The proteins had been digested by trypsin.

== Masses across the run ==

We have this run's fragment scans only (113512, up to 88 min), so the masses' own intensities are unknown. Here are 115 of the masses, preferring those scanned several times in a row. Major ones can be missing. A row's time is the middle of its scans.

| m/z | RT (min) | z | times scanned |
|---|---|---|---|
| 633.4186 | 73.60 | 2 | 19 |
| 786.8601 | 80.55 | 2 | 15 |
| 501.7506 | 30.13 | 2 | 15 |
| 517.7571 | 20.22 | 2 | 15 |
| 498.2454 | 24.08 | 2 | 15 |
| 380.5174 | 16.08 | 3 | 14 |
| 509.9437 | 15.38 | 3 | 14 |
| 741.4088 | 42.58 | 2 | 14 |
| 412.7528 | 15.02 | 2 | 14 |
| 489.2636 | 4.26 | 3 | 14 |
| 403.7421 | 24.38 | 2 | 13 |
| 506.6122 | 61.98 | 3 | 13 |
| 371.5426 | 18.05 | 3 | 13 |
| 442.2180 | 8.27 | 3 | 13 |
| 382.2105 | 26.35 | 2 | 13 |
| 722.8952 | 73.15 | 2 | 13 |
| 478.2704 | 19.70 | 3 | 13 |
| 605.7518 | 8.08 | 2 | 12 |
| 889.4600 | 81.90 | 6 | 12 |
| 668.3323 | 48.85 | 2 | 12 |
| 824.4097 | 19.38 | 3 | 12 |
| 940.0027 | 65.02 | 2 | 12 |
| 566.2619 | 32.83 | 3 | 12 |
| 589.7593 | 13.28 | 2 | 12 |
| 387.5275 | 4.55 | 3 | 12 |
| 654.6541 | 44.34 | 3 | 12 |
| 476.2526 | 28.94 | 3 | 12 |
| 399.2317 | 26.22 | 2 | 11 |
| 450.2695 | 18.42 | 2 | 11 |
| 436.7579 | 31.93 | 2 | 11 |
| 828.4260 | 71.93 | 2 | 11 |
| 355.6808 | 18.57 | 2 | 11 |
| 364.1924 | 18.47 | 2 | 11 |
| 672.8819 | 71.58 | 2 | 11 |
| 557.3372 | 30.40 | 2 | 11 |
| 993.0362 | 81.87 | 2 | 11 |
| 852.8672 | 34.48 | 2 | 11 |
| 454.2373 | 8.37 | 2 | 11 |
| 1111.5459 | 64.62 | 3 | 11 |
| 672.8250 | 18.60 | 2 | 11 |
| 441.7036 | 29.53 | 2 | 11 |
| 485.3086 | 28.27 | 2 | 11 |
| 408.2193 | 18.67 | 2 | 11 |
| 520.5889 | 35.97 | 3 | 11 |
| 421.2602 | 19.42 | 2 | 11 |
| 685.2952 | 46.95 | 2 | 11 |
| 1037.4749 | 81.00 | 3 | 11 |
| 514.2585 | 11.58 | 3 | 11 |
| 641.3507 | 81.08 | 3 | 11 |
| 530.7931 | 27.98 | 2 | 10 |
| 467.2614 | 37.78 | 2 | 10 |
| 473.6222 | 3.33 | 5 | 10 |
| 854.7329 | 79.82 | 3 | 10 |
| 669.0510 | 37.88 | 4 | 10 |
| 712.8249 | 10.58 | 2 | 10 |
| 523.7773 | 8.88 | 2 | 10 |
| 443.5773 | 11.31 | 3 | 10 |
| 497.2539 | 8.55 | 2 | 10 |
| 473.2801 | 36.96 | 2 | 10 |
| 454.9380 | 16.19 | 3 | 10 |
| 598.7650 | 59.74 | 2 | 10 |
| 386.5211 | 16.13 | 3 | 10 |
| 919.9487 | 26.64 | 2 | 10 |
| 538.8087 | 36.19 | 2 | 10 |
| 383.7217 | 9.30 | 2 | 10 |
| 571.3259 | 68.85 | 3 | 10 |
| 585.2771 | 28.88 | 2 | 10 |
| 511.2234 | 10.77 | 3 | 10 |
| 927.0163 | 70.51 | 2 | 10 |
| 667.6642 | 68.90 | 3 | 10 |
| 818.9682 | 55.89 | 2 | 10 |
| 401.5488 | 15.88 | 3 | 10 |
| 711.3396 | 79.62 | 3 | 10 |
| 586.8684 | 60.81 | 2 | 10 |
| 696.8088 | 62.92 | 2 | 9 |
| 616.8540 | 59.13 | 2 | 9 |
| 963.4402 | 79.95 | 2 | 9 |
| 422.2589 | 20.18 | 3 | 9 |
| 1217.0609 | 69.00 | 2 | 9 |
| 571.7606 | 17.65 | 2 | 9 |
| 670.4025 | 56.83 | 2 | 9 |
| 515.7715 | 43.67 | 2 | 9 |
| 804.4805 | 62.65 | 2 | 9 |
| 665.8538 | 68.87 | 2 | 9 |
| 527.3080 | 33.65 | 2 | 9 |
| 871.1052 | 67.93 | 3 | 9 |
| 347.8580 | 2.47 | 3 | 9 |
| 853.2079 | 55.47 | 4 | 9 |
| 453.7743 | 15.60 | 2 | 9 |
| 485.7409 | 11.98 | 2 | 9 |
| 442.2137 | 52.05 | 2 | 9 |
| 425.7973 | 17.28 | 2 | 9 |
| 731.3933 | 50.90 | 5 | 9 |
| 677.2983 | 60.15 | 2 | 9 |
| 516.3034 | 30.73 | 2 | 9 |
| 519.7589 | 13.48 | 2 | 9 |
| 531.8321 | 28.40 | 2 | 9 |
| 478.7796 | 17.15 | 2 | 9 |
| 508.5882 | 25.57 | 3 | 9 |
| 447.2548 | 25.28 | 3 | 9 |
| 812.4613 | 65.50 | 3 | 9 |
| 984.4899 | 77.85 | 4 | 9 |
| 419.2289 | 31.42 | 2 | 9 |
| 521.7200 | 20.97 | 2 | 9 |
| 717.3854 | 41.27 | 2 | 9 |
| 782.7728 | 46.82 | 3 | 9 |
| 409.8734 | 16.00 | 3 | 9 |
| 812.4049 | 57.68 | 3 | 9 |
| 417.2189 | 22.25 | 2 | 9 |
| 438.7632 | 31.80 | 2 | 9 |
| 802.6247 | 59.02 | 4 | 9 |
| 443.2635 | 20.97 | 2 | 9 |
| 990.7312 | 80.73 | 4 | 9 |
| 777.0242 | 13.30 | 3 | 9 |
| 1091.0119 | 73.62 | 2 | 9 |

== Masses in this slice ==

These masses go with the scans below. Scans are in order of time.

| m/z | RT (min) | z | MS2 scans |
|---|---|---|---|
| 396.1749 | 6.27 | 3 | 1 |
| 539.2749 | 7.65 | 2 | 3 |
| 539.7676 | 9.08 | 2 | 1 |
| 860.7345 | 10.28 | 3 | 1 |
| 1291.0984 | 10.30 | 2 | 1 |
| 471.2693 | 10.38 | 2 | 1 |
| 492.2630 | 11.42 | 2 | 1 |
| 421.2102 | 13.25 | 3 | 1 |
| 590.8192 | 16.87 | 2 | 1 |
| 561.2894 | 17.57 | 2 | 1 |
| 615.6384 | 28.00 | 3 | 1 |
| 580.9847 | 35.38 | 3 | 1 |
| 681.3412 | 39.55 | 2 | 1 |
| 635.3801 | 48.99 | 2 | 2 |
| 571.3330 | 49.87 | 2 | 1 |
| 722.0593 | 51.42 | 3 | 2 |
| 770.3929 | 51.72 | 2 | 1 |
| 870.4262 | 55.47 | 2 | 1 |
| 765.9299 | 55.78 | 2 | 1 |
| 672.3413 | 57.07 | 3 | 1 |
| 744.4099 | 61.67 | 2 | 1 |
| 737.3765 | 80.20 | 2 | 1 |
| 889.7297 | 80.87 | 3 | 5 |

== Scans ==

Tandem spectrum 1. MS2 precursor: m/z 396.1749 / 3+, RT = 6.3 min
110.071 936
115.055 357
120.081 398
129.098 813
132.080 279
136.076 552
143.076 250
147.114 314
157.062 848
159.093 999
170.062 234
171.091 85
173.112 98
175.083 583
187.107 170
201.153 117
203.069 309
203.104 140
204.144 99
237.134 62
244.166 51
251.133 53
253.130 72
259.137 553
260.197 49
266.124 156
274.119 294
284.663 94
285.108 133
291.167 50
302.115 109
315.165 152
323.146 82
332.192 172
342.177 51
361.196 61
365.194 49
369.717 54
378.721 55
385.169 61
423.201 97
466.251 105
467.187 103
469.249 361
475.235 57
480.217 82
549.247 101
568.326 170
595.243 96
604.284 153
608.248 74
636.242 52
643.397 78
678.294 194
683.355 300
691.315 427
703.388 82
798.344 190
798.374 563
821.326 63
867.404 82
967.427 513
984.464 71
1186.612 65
Top candidate: SDWDDVHQGK - 99%
Peaks accounted for:
147.114  y(1)
332.192  y(3)
469.249  y(4)
568.326  y(5)
284.663  y(5) 2+
683.355  y(6)
342.177  y(6) 2+
798.374  y(7)
984.464  y(8)
203.069  b(2)
187.107  y(2)-NH3
315.165  y(3)-NH3
967.427  y(8)-NH3
323.146  internal HQG
365.194  internal VHQ
467.187  internal DDVH
110.071  imm H
159.093  imm W

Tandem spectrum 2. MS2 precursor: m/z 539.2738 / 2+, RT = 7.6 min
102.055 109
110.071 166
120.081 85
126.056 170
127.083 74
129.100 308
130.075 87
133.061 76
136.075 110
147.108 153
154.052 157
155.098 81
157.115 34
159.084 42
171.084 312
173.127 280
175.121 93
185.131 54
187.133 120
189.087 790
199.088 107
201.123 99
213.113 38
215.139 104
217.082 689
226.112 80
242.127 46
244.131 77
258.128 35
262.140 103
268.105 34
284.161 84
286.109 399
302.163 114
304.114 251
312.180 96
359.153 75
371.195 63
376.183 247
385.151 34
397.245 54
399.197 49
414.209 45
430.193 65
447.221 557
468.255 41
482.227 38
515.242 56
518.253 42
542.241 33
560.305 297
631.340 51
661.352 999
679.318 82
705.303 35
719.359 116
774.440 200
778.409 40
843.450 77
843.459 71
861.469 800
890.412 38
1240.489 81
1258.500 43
Top candidate: SESITIANDK - 99%
Peaks accounted for:
262.140  y(2)
376.183  y(3)
447.221  y(4)
560.305  y(5)
661.352  y(6)
774.440  y(7)
861.469  y(8)
217.082  b(2)
304.114  b(3)
244.131  y(2)-H2O
359.153  y(3)-NH3
430.193  y(4)-NH3
843.459  y(8)-H2O
189.087  a(2)
173.127  internal SI-CO
201.123  internal SI
215.139  internal IT
102.055  imm E

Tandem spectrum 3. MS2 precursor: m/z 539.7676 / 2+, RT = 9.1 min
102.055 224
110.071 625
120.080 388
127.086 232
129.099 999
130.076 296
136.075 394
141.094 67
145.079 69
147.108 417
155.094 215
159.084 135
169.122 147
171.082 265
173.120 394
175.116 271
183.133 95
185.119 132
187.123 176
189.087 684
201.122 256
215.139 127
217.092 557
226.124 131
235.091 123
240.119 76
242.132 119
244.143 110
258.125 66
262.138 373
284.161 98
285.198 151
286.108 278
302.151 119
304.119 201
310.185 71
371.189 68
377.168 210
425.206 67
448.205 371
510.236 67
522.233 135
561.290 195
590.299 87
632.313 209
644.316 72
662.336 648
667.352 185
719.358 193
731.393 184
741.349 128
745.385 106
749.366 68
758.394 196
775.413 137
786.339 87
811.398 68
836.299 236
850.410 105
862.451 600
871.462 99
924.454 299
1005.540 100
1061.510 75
Relative to scan 2, this peptide measures about 0.99 Da heavier. Shared peaks include that scan's b(3) and y(2). Moved by the same mass: that scan's y(3) to 377.168, y(4) to 448.205, y(5) to 561.290, y(6) to 662.336, y(7) to 775.413.
Top candidate: SESITIAN[+0.9840]DK - 99%
Peaks accounted for:
262.138  y(2)
377.168  y(3)
448.205  y(4)
561.290  y(5)
662.336  y(6)
775.413  y(7)
862.451  y(8)
304.119  b(3)
644.316  y(6)-H2O
758.394  y(7)-NH3
286.108  b(3)-H2O
189.087  a(2)
102.055  imm E

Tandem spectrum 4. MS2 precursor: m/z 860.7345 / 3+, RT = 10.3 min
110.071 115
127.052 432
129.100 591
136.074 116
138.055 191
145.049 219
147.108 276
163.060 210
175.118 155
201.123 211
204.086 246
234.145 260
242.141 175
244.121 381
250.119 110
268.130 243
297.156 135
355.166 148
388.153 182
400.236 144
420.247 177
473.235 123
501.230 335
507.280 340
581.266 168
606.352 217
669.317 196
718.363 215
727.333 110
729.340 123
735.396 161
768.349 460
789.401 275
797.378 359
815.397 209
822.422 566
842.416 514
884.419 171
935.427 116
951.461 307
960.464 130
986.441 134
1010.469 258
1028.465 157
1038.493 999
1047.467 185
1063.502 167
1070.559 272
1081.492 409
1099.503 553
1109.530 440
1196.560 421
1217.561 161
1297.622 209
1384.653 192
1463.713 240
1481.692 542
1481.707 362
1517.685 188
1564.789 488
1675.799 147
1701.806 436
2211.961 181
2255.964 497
Top candidate: ISGDQPAQSGSAPSTSASESEVSSVSK - 99%
Peaks accounted for:
234.145  y(2)
420.247  y(4)
507.280  y(5)
606.352  y(6)
735.396  y(7)
822.422  y(8)
951.461  y(9)
1038.493  y(10)
1109.530  y(11)
1297.622  y(13)
1481.692  y(15)
201.123  b(2)
501.230  b(5)
669.317  b(7)
797.378  b(8)
884.419  b(9)
1028.465  b(11)
1099.503  b(12)
1196.560  b(13)
1384.653  b(15)
718.363  y(7)-NH3
1463.713  y(15)-H2O
768.349  y(16)-NH3 2+
355.166  b(4)-H2O
581.266  b(6)-NH3
1010.469  b(11)-H2O
1081.492  b(12)-H2O
473.235  a(5)
297.156  internal QPA

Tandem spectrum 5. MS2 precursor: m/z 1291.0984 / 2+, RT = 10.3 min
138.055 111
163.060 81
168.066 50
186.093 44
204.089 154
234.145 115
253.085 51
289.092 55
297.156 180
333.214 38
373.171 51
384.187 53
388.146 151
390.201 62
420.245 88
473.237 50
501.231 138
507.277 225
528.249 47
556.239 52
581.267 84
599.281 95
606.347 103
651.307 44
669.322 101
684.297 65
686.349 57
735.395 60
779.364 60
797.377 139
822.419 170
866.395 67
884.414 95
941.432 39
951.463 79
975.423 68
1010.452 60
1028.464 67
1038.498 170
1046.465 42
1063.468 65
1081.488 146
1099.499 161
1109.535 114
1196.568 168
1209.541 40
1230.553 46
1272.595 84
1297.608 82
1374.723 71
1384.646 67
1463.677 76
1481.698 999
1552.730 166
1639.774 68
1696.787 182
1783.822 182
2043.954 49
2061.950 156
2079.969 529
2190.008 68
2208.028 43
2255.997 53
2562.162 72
Top candidate: ISGDQPAQSGSAPSTSASESEVSSVSK at M+1 - 99%
Peaks accounted for:
234.145  y(2)
333.214  y(3)
420.245  y(4)
507.277  y(5)
606.347  y(6)
735.395  y(7)
822.419  y(8)
951.463  y(9)
1038.498  y(10)
1109.535  y(11)
1297.608  y(13)
1481.698  y(15)
1552.730  y(16)
1639.774  y(17)
1696.787  y(18)
1783.822  y(19)
2079.969  y(22)
2208.028  y(23)
373.171  b(4)
501.231  b(5)
669.322  b(7)
797.377  b(8)
884.414  b(9)
941.432  b(10)
1028.464  b(11)
1099.499  b(12)
1196.568  b(13)
1384.646  b(15)
1463.677  y(15)-H2O
2061.950  y(22)-H2O
2190.008  y(23)-H2O
651.307  b(7)-H2O
779.364  b(8)-H2O
866.395  b(9)-H2O
1010.452  b(11)-H2O
1081.488  b(12)-H2O
473.237  a(5)
297.156  internal QPA
384.187  internal PAQS
388.146  internal SGDQ

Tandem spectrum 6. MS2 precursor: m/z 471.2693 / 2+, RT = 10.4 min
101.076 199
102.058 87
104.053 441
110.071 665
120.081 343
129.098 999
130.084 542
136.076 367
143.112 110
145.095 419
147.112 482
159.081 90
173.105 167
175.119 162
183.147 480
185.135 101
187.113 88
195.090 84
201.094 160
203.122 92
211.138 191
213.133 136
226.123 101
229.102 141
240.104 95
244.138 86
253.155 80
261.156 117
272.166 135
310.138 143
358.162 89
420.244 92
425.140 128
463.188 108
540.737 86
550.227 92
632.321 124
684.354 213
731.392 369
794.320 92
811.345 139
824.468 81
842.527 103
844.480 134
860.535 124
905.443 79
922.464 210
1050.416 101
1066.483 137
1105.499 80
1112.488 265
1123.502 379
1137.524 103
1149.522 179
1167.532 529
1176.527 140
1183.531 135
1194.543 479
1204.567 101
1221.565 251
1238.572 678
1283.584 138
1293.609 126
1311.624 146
Top candidate: PIVEEINK - 99%
Peaks accounted for:
147.112  y(1)
261.156  y(2)
632.321  y(5)
731.392  y(6)
844.480  y(7)
130.084  y(1)-NH3
183.147  a(2)

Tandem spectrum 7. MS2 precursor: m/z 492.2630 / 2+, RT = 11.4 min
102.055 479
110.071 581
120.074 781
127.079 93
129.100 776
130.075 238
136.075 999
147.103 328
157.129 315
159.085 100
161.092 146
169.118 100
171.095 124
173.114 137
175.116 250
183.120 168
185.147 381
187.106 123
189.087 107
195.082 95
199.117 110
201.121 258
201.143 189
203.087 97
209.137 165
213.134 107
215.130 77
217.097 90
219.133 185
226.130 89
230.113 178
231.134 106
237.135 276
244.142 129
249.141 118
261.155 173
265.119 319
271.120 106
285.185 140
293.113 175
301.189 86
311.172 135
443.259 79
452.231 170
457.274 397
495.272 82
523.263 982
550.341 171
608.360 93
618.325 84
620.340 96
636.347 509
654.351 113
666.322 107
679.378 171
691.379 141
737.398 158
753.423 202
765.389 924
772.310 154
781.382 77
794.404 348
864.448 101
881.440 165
Top candidate: HVTNALEVT - 99%
Peaks accounted for:
219.133  y(2)
237.135  b(2)
452.231  b(4)
523.263  b(5)
636.347  b(6)
765.389  b(7)
864.448  b(8)
102.055  y(1)-H2O
201.121  y(2)-H2O
209.137  a(2)
737.398  a(7)
110.071  imm H

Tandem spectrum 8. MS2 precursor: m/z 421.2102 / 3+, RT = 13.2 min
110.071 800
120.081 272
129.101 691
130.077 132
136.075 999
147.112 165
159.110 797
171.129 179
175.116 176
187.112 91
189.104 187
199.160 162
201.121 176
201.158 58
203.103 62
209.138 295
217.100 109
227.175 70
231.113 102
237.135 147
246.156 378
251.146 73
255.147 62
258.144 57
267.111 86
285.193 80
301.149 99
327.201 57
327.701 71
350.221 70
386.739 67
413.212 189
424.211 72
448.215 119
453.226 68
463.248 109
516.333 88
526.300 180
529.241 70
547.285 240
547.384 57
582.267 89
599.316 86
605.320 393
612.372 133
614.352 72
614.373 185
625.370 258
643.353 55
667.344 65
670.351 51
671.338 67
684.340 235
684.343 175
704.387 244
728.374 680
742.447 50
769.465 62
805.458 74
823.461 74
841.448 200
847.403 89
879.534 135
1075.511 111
Top candidate: SVDLYHVSDAR - 99%
Peaks accounted for:
175.116  y(1)
246.156  y(2)
448.215  y(4)
547.285  y(5)
684.343  y(6)
847.403  y(7)
424.211  y(7) 2+
1075.511  y(9)
159.110  a(2)
529.241  internal DLYH
110.071  imm H
136.075  imm Y

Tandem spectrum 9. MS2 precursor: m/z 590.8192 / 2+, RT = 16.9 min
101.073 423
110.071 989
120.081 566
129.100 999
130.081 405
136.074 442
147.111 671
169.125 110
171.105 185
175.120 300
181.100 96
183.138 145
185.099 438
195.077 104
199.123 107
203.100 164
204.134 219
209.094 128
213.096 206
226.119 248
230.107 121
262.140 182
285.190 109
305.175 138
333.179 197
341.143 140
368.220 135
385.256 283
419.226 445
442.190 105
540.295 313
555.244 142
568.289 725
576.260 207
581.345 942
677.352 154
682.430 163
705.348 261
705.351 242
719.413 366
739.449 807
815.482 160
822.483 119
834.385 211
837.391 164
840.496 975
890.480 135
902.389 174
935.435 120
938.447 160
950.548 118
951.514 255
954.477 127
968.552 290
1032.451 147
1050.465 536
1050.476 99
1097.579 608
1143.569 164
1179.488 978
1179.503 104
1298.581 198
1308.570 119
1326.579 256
Top candidate: DPQTGTPVPIR - 50%; alternatively DPQTGTPVPLR - 50%
The sequence fits with Ile and with Leu.
Peaks accounted for, taking the likeliest candidate:
175.120  y(1)
385.256  y(3)
682.430  y(6)
739.449  y(7)
840.496  y(8)
968.552  y(9)
341.143  b(3)
442.190  b(4)
822.483  y(8)-H2O
950.548  y(9)-H2O
951.514  y(9)-NH3
195.077  b(2)-H2O
Another precursor seems to contribute: RTYFHETDEFIADK (3+), giving y(2) 262.140, y(3) 333.179, b(4) 568.289, b(5) 705.348, b(7) 935.435, y(8) 938.447, b(8) 1050.465, b(9) 1179.503, b(10) 1326.579

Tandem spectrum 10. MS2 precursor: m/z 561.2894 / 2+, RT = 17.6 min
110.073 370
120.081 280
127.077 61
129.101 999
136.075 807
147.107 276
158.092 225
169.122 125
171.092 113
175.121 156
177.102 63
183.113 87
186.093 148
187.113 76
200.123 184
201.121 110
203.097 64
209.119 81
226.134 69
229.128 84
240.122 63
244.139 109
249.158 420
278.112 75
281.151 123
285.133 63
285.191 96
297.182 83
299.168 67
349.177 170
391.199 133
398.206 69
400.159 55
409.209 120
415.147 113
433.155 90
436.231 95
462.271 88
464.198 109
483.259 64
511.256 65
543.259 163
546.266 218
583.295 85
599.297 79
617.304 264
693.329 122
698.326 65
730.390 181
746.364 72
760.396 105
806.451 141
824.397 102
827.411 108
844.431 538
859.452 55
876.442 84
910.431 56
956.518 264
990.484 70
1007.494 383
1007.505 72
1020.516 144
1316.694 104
Top candidate: IYNLAHFDK at M+1 - 90%
Peaks accounted for:
409.209  y(3)
546.266  y(4)
617.304  y(5)
730.390  y(6)
844.431  y(7)
1007.494  y(8)
391.199  b(3)
859.452  b(7)
129.101  y(1)-H2O
599.297  y(5)-H2O
827.411  y(7)-NH3
249.158  a(2)
400.159  internal HFD
436.231  internal NLAH
110.073  imm H
120.081  imm F
136.075  imm Y

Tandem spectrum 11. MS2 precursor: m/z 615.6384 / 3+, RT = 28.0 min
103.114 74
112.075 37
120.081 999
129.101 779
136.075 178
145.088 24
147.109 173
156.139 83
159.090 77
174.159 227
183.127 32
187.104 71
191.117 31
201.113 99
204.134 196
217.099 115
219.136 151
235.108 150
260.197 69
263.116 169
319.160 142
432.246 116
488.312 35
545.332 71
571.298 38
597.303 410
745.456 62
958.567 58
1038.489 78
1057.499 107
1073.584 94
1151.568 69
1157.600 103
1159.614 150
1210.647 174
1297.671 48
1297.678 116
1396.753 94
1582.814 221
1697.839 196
Top candidate: FDGEVSHDGK[+27.9949]SLIIDGK - 90%
Peaks accounted for:
204.134  y(2)
319.160  y(3)
432.246  y(4)
545.332  y(5)
745.456  y(7)
958.567  y(9)
1073.584  y(10)
1210.647  y(11)
1297.678  y(12)
1396.753  y(13)
1582.814  y(15)
1697.839  y(16)
597.303  y(11)-NH3 2+
235.108  a(2)
120.081  imm F

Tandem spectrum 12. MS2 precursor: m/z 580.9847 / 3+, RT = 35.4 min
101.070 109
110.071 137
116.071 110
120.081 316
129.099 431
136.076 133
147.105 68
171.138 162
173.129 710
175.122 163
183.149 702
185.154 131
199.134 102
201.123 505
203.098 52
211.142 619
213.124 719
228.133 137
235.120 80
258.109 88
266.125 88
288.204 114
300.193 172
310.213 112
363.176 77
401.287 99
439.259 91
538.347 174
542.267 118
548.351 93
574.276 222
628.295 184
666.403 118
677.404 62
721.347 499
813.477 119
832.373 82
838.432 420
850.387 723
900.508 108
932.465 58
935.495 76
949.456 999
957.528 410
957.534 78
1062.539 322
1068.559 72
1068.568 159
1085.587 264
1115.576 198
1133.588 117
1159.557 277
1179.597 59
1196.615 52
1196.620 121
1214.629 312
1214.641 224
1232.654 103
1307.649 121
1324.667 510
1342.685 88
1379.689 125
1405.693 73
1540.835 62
Top candidate: SLVVQEQGSFQHILR - 99%
Peaks accounted for:
175.122  y(1)
288.204  y(2)
401.287  y(3)
538.347  y(4)
666.403  y(5)
813.477  y(6)
900.508  y(7)
957.528  y(8)
1085.587  y(9)
1214.629  y(10)
1342.685  y(11)
1540.835  y(13)
201.123  b(2)
300.193  b(3)
1068.559  y(9)-NH3
1196.615  y(10)-H2O
1324.667  y(11)-H2O
173.129  a(2)
101.070  imm Q
110.071  imm H
120.081  imm F

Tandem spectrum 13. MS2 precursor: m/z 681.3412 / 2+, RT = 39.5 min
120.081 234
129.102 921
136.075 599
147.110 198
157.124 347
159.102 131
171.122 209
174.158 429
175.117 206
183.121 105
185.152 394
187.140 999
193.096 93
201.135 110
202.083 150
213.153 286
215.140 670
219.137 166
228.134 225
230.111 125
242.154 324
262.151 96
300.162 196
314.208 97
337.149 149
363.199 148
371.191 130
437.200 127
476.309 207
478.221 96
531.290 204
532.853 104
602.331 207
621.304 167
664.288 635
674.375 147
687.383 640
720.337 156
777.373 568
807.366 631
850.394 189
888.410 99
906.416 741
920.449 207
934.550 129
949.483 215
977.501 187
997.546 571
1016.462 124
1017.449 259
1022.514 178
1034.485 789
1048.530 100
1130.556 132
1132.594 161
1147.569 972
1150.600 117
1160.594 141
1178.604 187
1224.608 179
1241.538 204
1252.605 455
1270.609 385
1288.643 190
Top candidate: TILQELGEDTSR - 90%
Peaks accounted for:
175.117  y(1)
262.151  y(2)
363.199  y(3)
478.221  y(4)
664.288  y(6)
777.373  y(7)
906.416  y(8)
1034.485  y(9)
1147.569  y(10)
215.140  b(2)
888.410  y(8)-H2O
1016.462  y(9)-H2O
1017.449  y(9)-NH3
371.191  internal LQE

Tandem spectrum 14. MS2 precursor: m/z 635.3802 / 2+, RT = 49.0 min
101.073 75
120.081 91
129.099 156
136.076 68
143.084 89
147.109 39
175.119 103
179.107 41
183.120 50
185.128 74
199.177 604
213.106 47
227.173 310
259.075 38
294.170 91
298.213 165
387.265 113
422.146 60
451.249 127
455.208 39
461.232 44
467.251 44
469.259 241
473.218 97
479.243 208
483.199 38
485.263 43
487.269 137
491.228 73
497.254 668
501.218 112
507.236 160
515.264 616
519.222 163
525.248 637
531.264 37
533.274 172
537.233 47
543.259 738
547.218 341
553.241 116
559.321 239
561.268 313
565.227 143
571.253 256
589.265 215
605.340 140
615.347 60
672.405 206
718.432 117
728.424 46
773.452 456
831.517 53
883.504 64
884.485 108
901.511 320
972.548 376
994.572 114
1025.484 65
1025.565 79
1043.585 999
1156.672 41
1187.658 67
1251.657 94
Top candidate: LIAAQTLGDLVR - 80%; alternatively IIAAQTLGDLVR - 20%
The sequence fits with Ile and with Leu.
Peaks accounted for, taking the likeliest candidate:
175.119  y(1)
559.321  y(5)
672.405  y(6)
773.452  y(7)
901.511  y(8)
972.548  y(9)
1043.585  y(10)
1156.672  y(11)
227.173  b(2)
298.213  b(3)
884.485  y(8)-NH3
1025.565  y(10)-H2O
101.073  imm Q

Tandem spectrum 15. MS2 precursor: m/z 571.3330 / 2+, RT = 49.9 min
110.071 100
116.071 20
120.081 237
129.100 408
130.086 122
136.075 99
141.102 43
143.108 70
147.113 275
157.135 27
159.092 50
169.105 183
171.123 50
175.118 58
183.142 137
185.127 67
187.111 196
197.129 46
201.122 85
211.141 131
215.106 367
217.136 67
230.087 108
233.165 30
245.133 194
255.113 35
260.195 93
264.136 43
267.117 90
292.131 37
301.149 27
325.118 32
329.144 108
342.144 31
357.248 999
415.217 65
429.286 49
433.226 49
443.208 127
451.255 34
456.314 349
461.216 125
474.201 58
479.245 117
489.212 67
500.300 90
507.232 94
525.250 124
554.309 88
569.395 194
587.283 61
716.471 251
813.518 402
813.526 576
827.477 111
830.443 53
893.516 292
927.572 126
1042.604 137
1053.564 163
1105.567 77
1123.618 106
Top candidate: VDNPFIVPLK - 99%
Peaks accounted for:
147.113  y(1)
260.195  y(2)
357.248  y(3)
456.314  y(4)
569.395  y(5)
716.471  y(6)
813.526  y(7)
927.572  y(8)
1042.604  y(9)
215.106  b(2)
329.144  b(3)
129.100  y(1)-H2O
130.086  y(1)-NH3
187.111  a(2)
301.149  a(3)
197.129  internal VP
474.201  internal DNPF
120.081  imm F

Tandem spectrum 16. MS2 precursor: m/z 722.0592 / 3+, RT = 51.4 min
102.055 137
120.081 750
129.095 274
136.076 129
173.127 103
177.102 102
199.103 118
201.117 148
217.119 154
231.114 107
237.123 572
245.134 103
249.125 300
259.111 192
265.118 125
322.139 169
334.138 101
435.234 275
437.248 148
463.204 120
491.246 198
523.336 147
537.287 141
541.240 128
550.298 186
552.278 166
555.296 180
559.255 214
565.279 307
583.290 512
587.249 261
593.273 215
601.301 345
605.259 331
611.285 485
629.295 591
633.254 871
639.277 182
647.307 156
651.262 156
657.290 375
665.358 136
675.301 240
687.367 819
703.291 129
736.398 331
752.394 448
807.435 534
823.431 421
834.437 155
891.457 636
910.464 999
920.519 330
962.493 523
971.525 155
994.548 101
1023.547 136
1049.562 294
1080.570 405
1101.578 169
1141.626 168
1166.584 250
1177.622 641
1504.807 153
Top candidate: FPTVSKPVDIGISASLDYVR - 98%
Peaks accounted for:
437.248  y(3)
552.278  y(4)
665.358  y(5)
752.394  y(6)
823.431  y(7)
910.464  y(8)
1023.547  y(9)
1080.570  y(10)
1504.807  y(14)
971.525  b(9)
1141.626  b(11)
120.081  imm F
136.076  imm Y
Another precursor seems to contribute: TYGAELASVDFLR (2+), giving b(2) 265.118, b(3) 322.139, y(4) 550.298, y(6) 736.398, y(7) 807.435, y(8) 920.519, y(9) 1049.562, y(11) 1177.622

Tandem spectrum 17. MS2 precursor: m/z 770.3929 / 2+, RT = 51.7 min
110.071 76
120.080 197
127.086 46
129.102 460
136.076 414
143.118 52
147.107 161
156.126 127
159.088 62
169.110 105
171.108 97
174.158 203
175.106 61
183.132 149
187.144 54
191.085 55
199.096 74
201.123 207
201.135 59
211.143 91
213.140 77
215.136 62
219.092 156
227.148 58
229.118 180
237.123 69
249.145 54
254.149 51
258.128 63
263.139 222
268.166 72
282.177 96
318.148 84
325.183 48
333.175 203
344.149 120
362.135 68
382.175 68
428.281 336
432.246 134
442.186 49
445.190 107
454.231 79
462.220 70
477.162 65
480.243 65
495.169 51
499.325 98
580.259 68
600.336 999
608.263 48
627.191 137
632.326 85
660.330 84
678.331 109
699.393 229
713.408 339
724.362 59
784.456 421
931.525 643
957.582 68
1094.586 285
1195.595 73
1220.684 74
Top candidate: LDDTYFALPAVGEK at M+1 - 99%
Peaks accounted for:
333.175  y(3)
432.246  y(4)
600.336  y(6)
713.408  y(7)
784.456  y(8)
931.525  y(9)
1094.586  y(10)
229.118  b(2)
344.149  b(3)
445.190  b(4)
608.263  b(5)
129.102  y(1)-H2O
201.123  a(2)
580.259  a(5)
211.143  internal LP
268.166  internal PAV
382.175  internal YFA
454.231  internal PAVGE
495.169  internal DDTY
120.080  imm F
136.076  imm Y

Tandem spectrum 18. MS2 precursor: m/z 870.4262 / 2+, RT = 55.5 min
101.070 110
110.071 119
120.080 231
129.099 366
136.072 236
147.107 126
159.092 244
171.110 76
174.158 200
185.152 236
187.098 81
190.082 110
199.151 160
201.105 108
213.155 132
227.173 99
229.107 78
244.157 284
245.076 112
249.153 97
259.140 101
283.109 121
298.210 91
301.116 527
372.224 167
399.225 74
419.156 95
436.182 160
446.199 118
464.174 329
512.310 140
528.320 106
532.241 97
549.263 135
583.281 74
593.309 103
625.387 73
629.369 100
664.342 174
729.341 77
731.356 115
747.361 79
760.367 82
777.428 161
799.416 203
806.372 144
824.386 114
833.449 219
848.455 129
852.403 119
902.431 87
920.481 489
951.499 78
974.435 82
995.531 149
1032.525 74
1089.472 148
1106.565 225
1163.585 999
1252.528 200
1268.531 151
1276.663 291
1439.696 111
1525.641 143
Top candidate: DGQYIGWSGFTGVGAPK - 99%
Peaks accounted for:
372.224  y(4)
528.320  y(6)
629.369  y(7)
833.449  y(9)
920.481  y(10)
1106.565  y(11)
1163.585  y(12)
1276.663  y(13)
301.116  b(3)
464.174  b(4)
1252.528  b(12)-NH3
436.182  a(4)
101.070  imm Q
120.080  imm F
159.092  imm W

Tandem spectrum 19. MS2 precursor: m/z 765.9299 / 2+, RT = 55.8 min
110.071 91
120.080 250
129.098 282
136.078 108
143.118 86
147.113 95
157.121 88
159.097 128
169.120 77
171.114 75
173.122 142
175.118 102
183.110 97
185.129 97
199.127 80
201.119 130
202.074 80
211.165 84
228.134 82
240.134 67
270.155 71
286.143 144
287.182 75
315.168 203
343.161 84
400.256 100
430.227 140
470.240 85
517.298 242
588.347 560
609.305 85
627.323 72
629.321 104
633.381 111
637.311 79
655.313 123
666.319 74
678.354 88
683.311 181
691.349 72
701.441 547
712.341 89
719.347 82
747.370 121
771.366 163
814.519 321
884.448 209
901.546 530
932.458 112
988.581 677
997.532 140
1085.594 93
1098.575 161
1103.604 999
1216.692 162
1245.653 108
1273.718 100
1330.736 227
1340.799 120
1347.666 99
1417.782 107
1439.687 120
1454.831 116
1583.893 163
Top candidate: LSGGLDSSLIASIAAR - 99%
Peaks accounted for:
175.118  y(1)
588.347  y(6)
701.441  y(7)
814.519  y(8)
901.546  y(9)
988.581  y(10)
1103.604  y(11)
1216.692  y(12)
1273.718  y(13)
1330.736  y(14)
1417.782  y(15)
315.168  b(4)
1085.594  y(11)-H2O
183.110  b(2)-H2O
240.134  b(3)-H2O
143.118  internal GL-CO
171.114  internal GL
185.129  internal IA
228.134  internal GGL
343.161  internal GGLD

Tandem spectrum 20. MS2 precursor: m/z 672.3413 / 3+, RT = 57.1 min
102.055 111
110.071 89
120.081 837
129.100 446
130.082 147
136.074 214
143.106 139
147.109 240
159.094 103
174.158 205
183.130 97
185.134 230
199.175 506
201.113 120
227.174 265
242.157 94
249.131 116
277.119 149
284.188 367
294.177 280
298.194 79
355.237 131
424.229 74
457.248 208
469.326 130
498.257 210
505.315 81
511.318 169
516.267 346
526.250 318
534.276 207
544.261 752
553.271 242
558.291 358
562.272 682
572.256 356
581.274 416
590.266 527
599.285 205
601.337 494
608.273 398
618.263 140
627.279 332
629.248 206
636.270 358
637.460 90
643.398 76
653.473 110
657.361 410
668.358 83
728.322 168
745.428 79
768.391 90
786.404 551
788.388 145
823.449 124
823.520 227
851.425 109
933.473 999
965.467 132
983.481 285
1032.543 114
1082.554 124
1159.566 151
Top candidate: LLGAPSEGGSNVFEVTYFK - 99%
Peaks accounted for:
294.177  y(2)
457.248  y(3)
558.291  y(4)
657.361  y(5)
786.404  y(6)
933.473  y(7)
1032.543  y(8)
227.174  b(2)
355.237  b(4)
668.358  b(7)
983.481  b(11)
1082.554  b(12)
768.391  y(6)-H2O
851.425  b(10)-H2O
965.467  b(11)-H2O
102.055  imm E
120.081  imm F
136.074  imm Y

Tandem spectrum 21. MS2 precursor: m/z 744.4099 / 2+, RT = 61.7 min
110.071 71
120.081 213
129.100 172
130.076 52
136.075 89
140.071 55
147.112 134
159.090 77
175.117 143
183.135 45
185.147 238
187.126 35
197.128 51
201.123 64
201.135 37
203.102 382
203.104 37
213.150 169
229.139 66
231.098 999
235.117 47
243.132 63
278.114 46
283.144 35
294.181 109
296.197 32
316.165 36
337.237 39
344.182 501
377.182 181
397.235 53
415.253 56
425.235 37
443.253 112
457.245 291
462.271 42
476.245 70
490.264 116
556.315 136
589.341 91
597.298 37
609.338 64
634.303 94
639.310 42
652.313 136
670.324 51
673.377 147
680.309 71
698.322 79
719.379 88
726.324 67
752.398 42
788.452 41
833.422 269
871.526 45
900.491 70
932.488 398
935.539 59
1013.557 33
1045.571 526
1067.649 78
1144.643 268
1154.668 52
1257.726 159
Top candidate: TELVLVNYVYFK - 99%
Peaks accounted for:
147.112  y(1)
294.181  y(2)
457.245  y(3)
556.315  y(4)
719.379  y(5)
833.422  y(6)
932.488  y(7)
1045.571  y(8)
1144.643  y(9)
1257.726  y(10)
231.098  b(2)
344.182  b(3)
443.253  b(4)
425.235  b(4)-H2O
203.102  a(2)
415.253  a(4)
243.132  internal EL
278.114  internal NY
377.182  internal VNY
490.264  internal LVNY
120.081  imm F
136.075  imm Y

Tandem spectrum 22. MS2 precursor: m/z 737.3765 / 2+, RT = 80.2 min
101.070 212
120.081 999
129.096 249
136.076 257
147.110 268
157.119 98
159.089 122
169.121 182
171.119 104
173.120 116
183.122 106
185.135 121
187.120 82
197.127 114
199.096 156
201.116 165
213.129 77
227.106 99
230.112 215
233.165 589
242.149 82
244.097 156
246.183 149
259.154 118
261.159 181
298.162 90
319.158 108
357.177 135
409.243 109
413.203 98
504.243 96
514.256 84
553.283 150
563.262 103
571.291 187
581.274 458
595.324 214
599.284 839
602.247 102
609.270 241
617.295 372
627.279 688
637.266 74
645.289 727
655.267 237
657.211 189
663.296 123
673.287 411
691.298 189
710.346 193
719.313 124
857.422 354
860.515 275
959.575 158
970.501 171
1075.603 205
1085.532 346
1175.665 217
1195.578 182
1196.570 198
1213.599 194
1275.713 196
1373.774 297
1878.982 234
Top candidate: FLQDIFDWYVK - 99%
Peaks accounted for:
147.110  y(1)
246.183  y(2)
409.243  y(3)
595.324  y(4)
710.346  y(5)
857.422  y(6)
970.501  y(7)
1085.532  y(8)
1213.599  y(9)
261.159  b(2)
504.243  b(4)
1195.578  y(9)-H2O
1196.570  y(9)-NH3
233.165  a(2)
357.177  internal LQD
101.070  imm Q
120.081  imm F
136.076  imm Y
159.089  imm W

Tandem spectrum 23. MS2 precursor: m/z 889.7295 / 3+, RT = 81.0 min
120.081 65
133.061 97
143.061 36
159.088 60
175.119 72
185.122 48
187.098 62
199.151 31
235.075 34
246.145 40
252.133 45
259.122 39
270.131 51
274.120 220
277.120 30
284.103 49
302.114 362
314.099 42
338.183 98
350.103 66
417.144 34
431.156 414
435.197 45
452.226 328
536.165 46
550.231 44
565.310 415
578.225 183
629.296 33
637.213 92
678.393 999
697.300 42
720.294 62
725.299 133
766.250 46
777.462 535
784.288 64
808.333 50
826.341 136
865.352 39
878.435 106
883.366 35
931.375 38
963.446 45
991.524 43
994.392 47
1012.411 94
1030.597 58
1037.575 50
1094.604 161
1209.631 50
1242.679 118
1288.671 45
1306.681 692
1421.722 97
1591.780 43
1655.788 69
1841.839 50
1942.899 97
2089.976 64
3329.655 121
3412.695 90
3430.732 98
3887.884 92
Top candidate: DWEFFTGESM[+15.9949]DPDGM[+15.9949]LVLLNYR - 99%
Peaks accounted for:
175.119  y(1)
338.183  y(2)
452.226  y(3)
565.310  y(4)
678.393  y(5)
777.462  y(6)
1037.575  y(8)
1094.604  y(9)
1209.631  y(10)
1306.681  y(11)
1421.722  y(12)
1655.788  y(14)
1841.839  y(16)
1942.899  y(17)
2089.976  y(18)
302.114  b(2)
431.156  b(3)
578.225  b(4)
725.299  b(5)
826.341  b(6)
883.366  b(7)
1012.411  b(8)
435.197  y(3)-NH3
1242.679  y(11)-CH4SO
1288.671  y(11)-H2O
1591.780  y(14)-CH4SO
284.103  b(2)-H2O
808.333  b(6)-H2O
865.352  b(7)-H2O
994.392  b(8)-H2O
274.120  a(2)
550.231  a(4)
697.300  a(5)
235.075  internal SM[+15.9949]
277.120  internal EF
350.103  internal SM[+15.9949]D
417.144  internal PDGM[+15.9949]
629.296  internal PDGM[+15.9949]LV
120.081  imm F

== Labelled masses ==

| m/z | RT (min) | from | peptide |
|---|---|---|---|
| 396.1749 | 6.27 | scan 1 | SDWDDVHQGK |
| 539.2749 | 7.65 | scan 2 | SESITIANDK |
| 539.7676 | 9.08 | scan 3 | SESITIAN[+0.9840]DK |
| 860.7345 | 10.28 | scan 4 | ISGDQPAQSGSAPSTSASESEVSSVSK |
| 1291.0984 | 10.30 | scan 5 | ISGDQPAQSGSAPSTSASESEVSSVSK at M+1 |
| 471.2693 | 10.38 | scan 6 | PIVEEINK |
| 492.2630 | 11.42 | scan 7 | HVTNALEVT |
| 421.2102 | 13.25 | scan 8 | SVDLYHVSDAR |
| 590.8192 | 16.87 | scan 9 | DPQTGTPVPIR (I or L uncertain) |
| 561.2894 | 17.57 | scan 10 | IYNLAHFDK at M+1 |
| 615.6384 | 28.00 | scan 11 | FDGEVSHDGK[+27.9949]SLIIDGK |
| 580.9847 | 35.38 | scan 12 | SLVVQEQGSFQHILR |
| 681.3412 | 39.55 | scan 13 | TILQELGEDTSR |
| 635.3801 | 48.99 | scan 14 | LIAAQTLGDLVR (I or L uncertain) |
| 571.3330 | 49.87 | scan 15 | VDNPFIVPLK |
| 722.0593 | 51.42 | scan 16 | FPTVSKPVDIGISASLDYVR |
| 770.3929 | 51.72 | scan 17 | LDDTYFALPAVGEK at M+1 |
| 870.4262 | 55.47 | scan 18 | DGQYIGWSGFTGVGAPK |
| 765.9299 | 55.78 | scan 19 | LSGGLDSSLIASIAAR |
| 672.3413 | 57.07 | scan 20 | LLGAPSEGGSNVFEVTYFK |
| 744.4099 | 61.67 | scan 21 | TELVLVNYVYFK |
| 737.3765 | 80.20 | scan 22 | FLQDIFDWYVK |
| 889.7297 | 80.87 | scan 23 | DWEFFTGESM[+15.9949]DPDGM[+15.9949]LVLLNYR |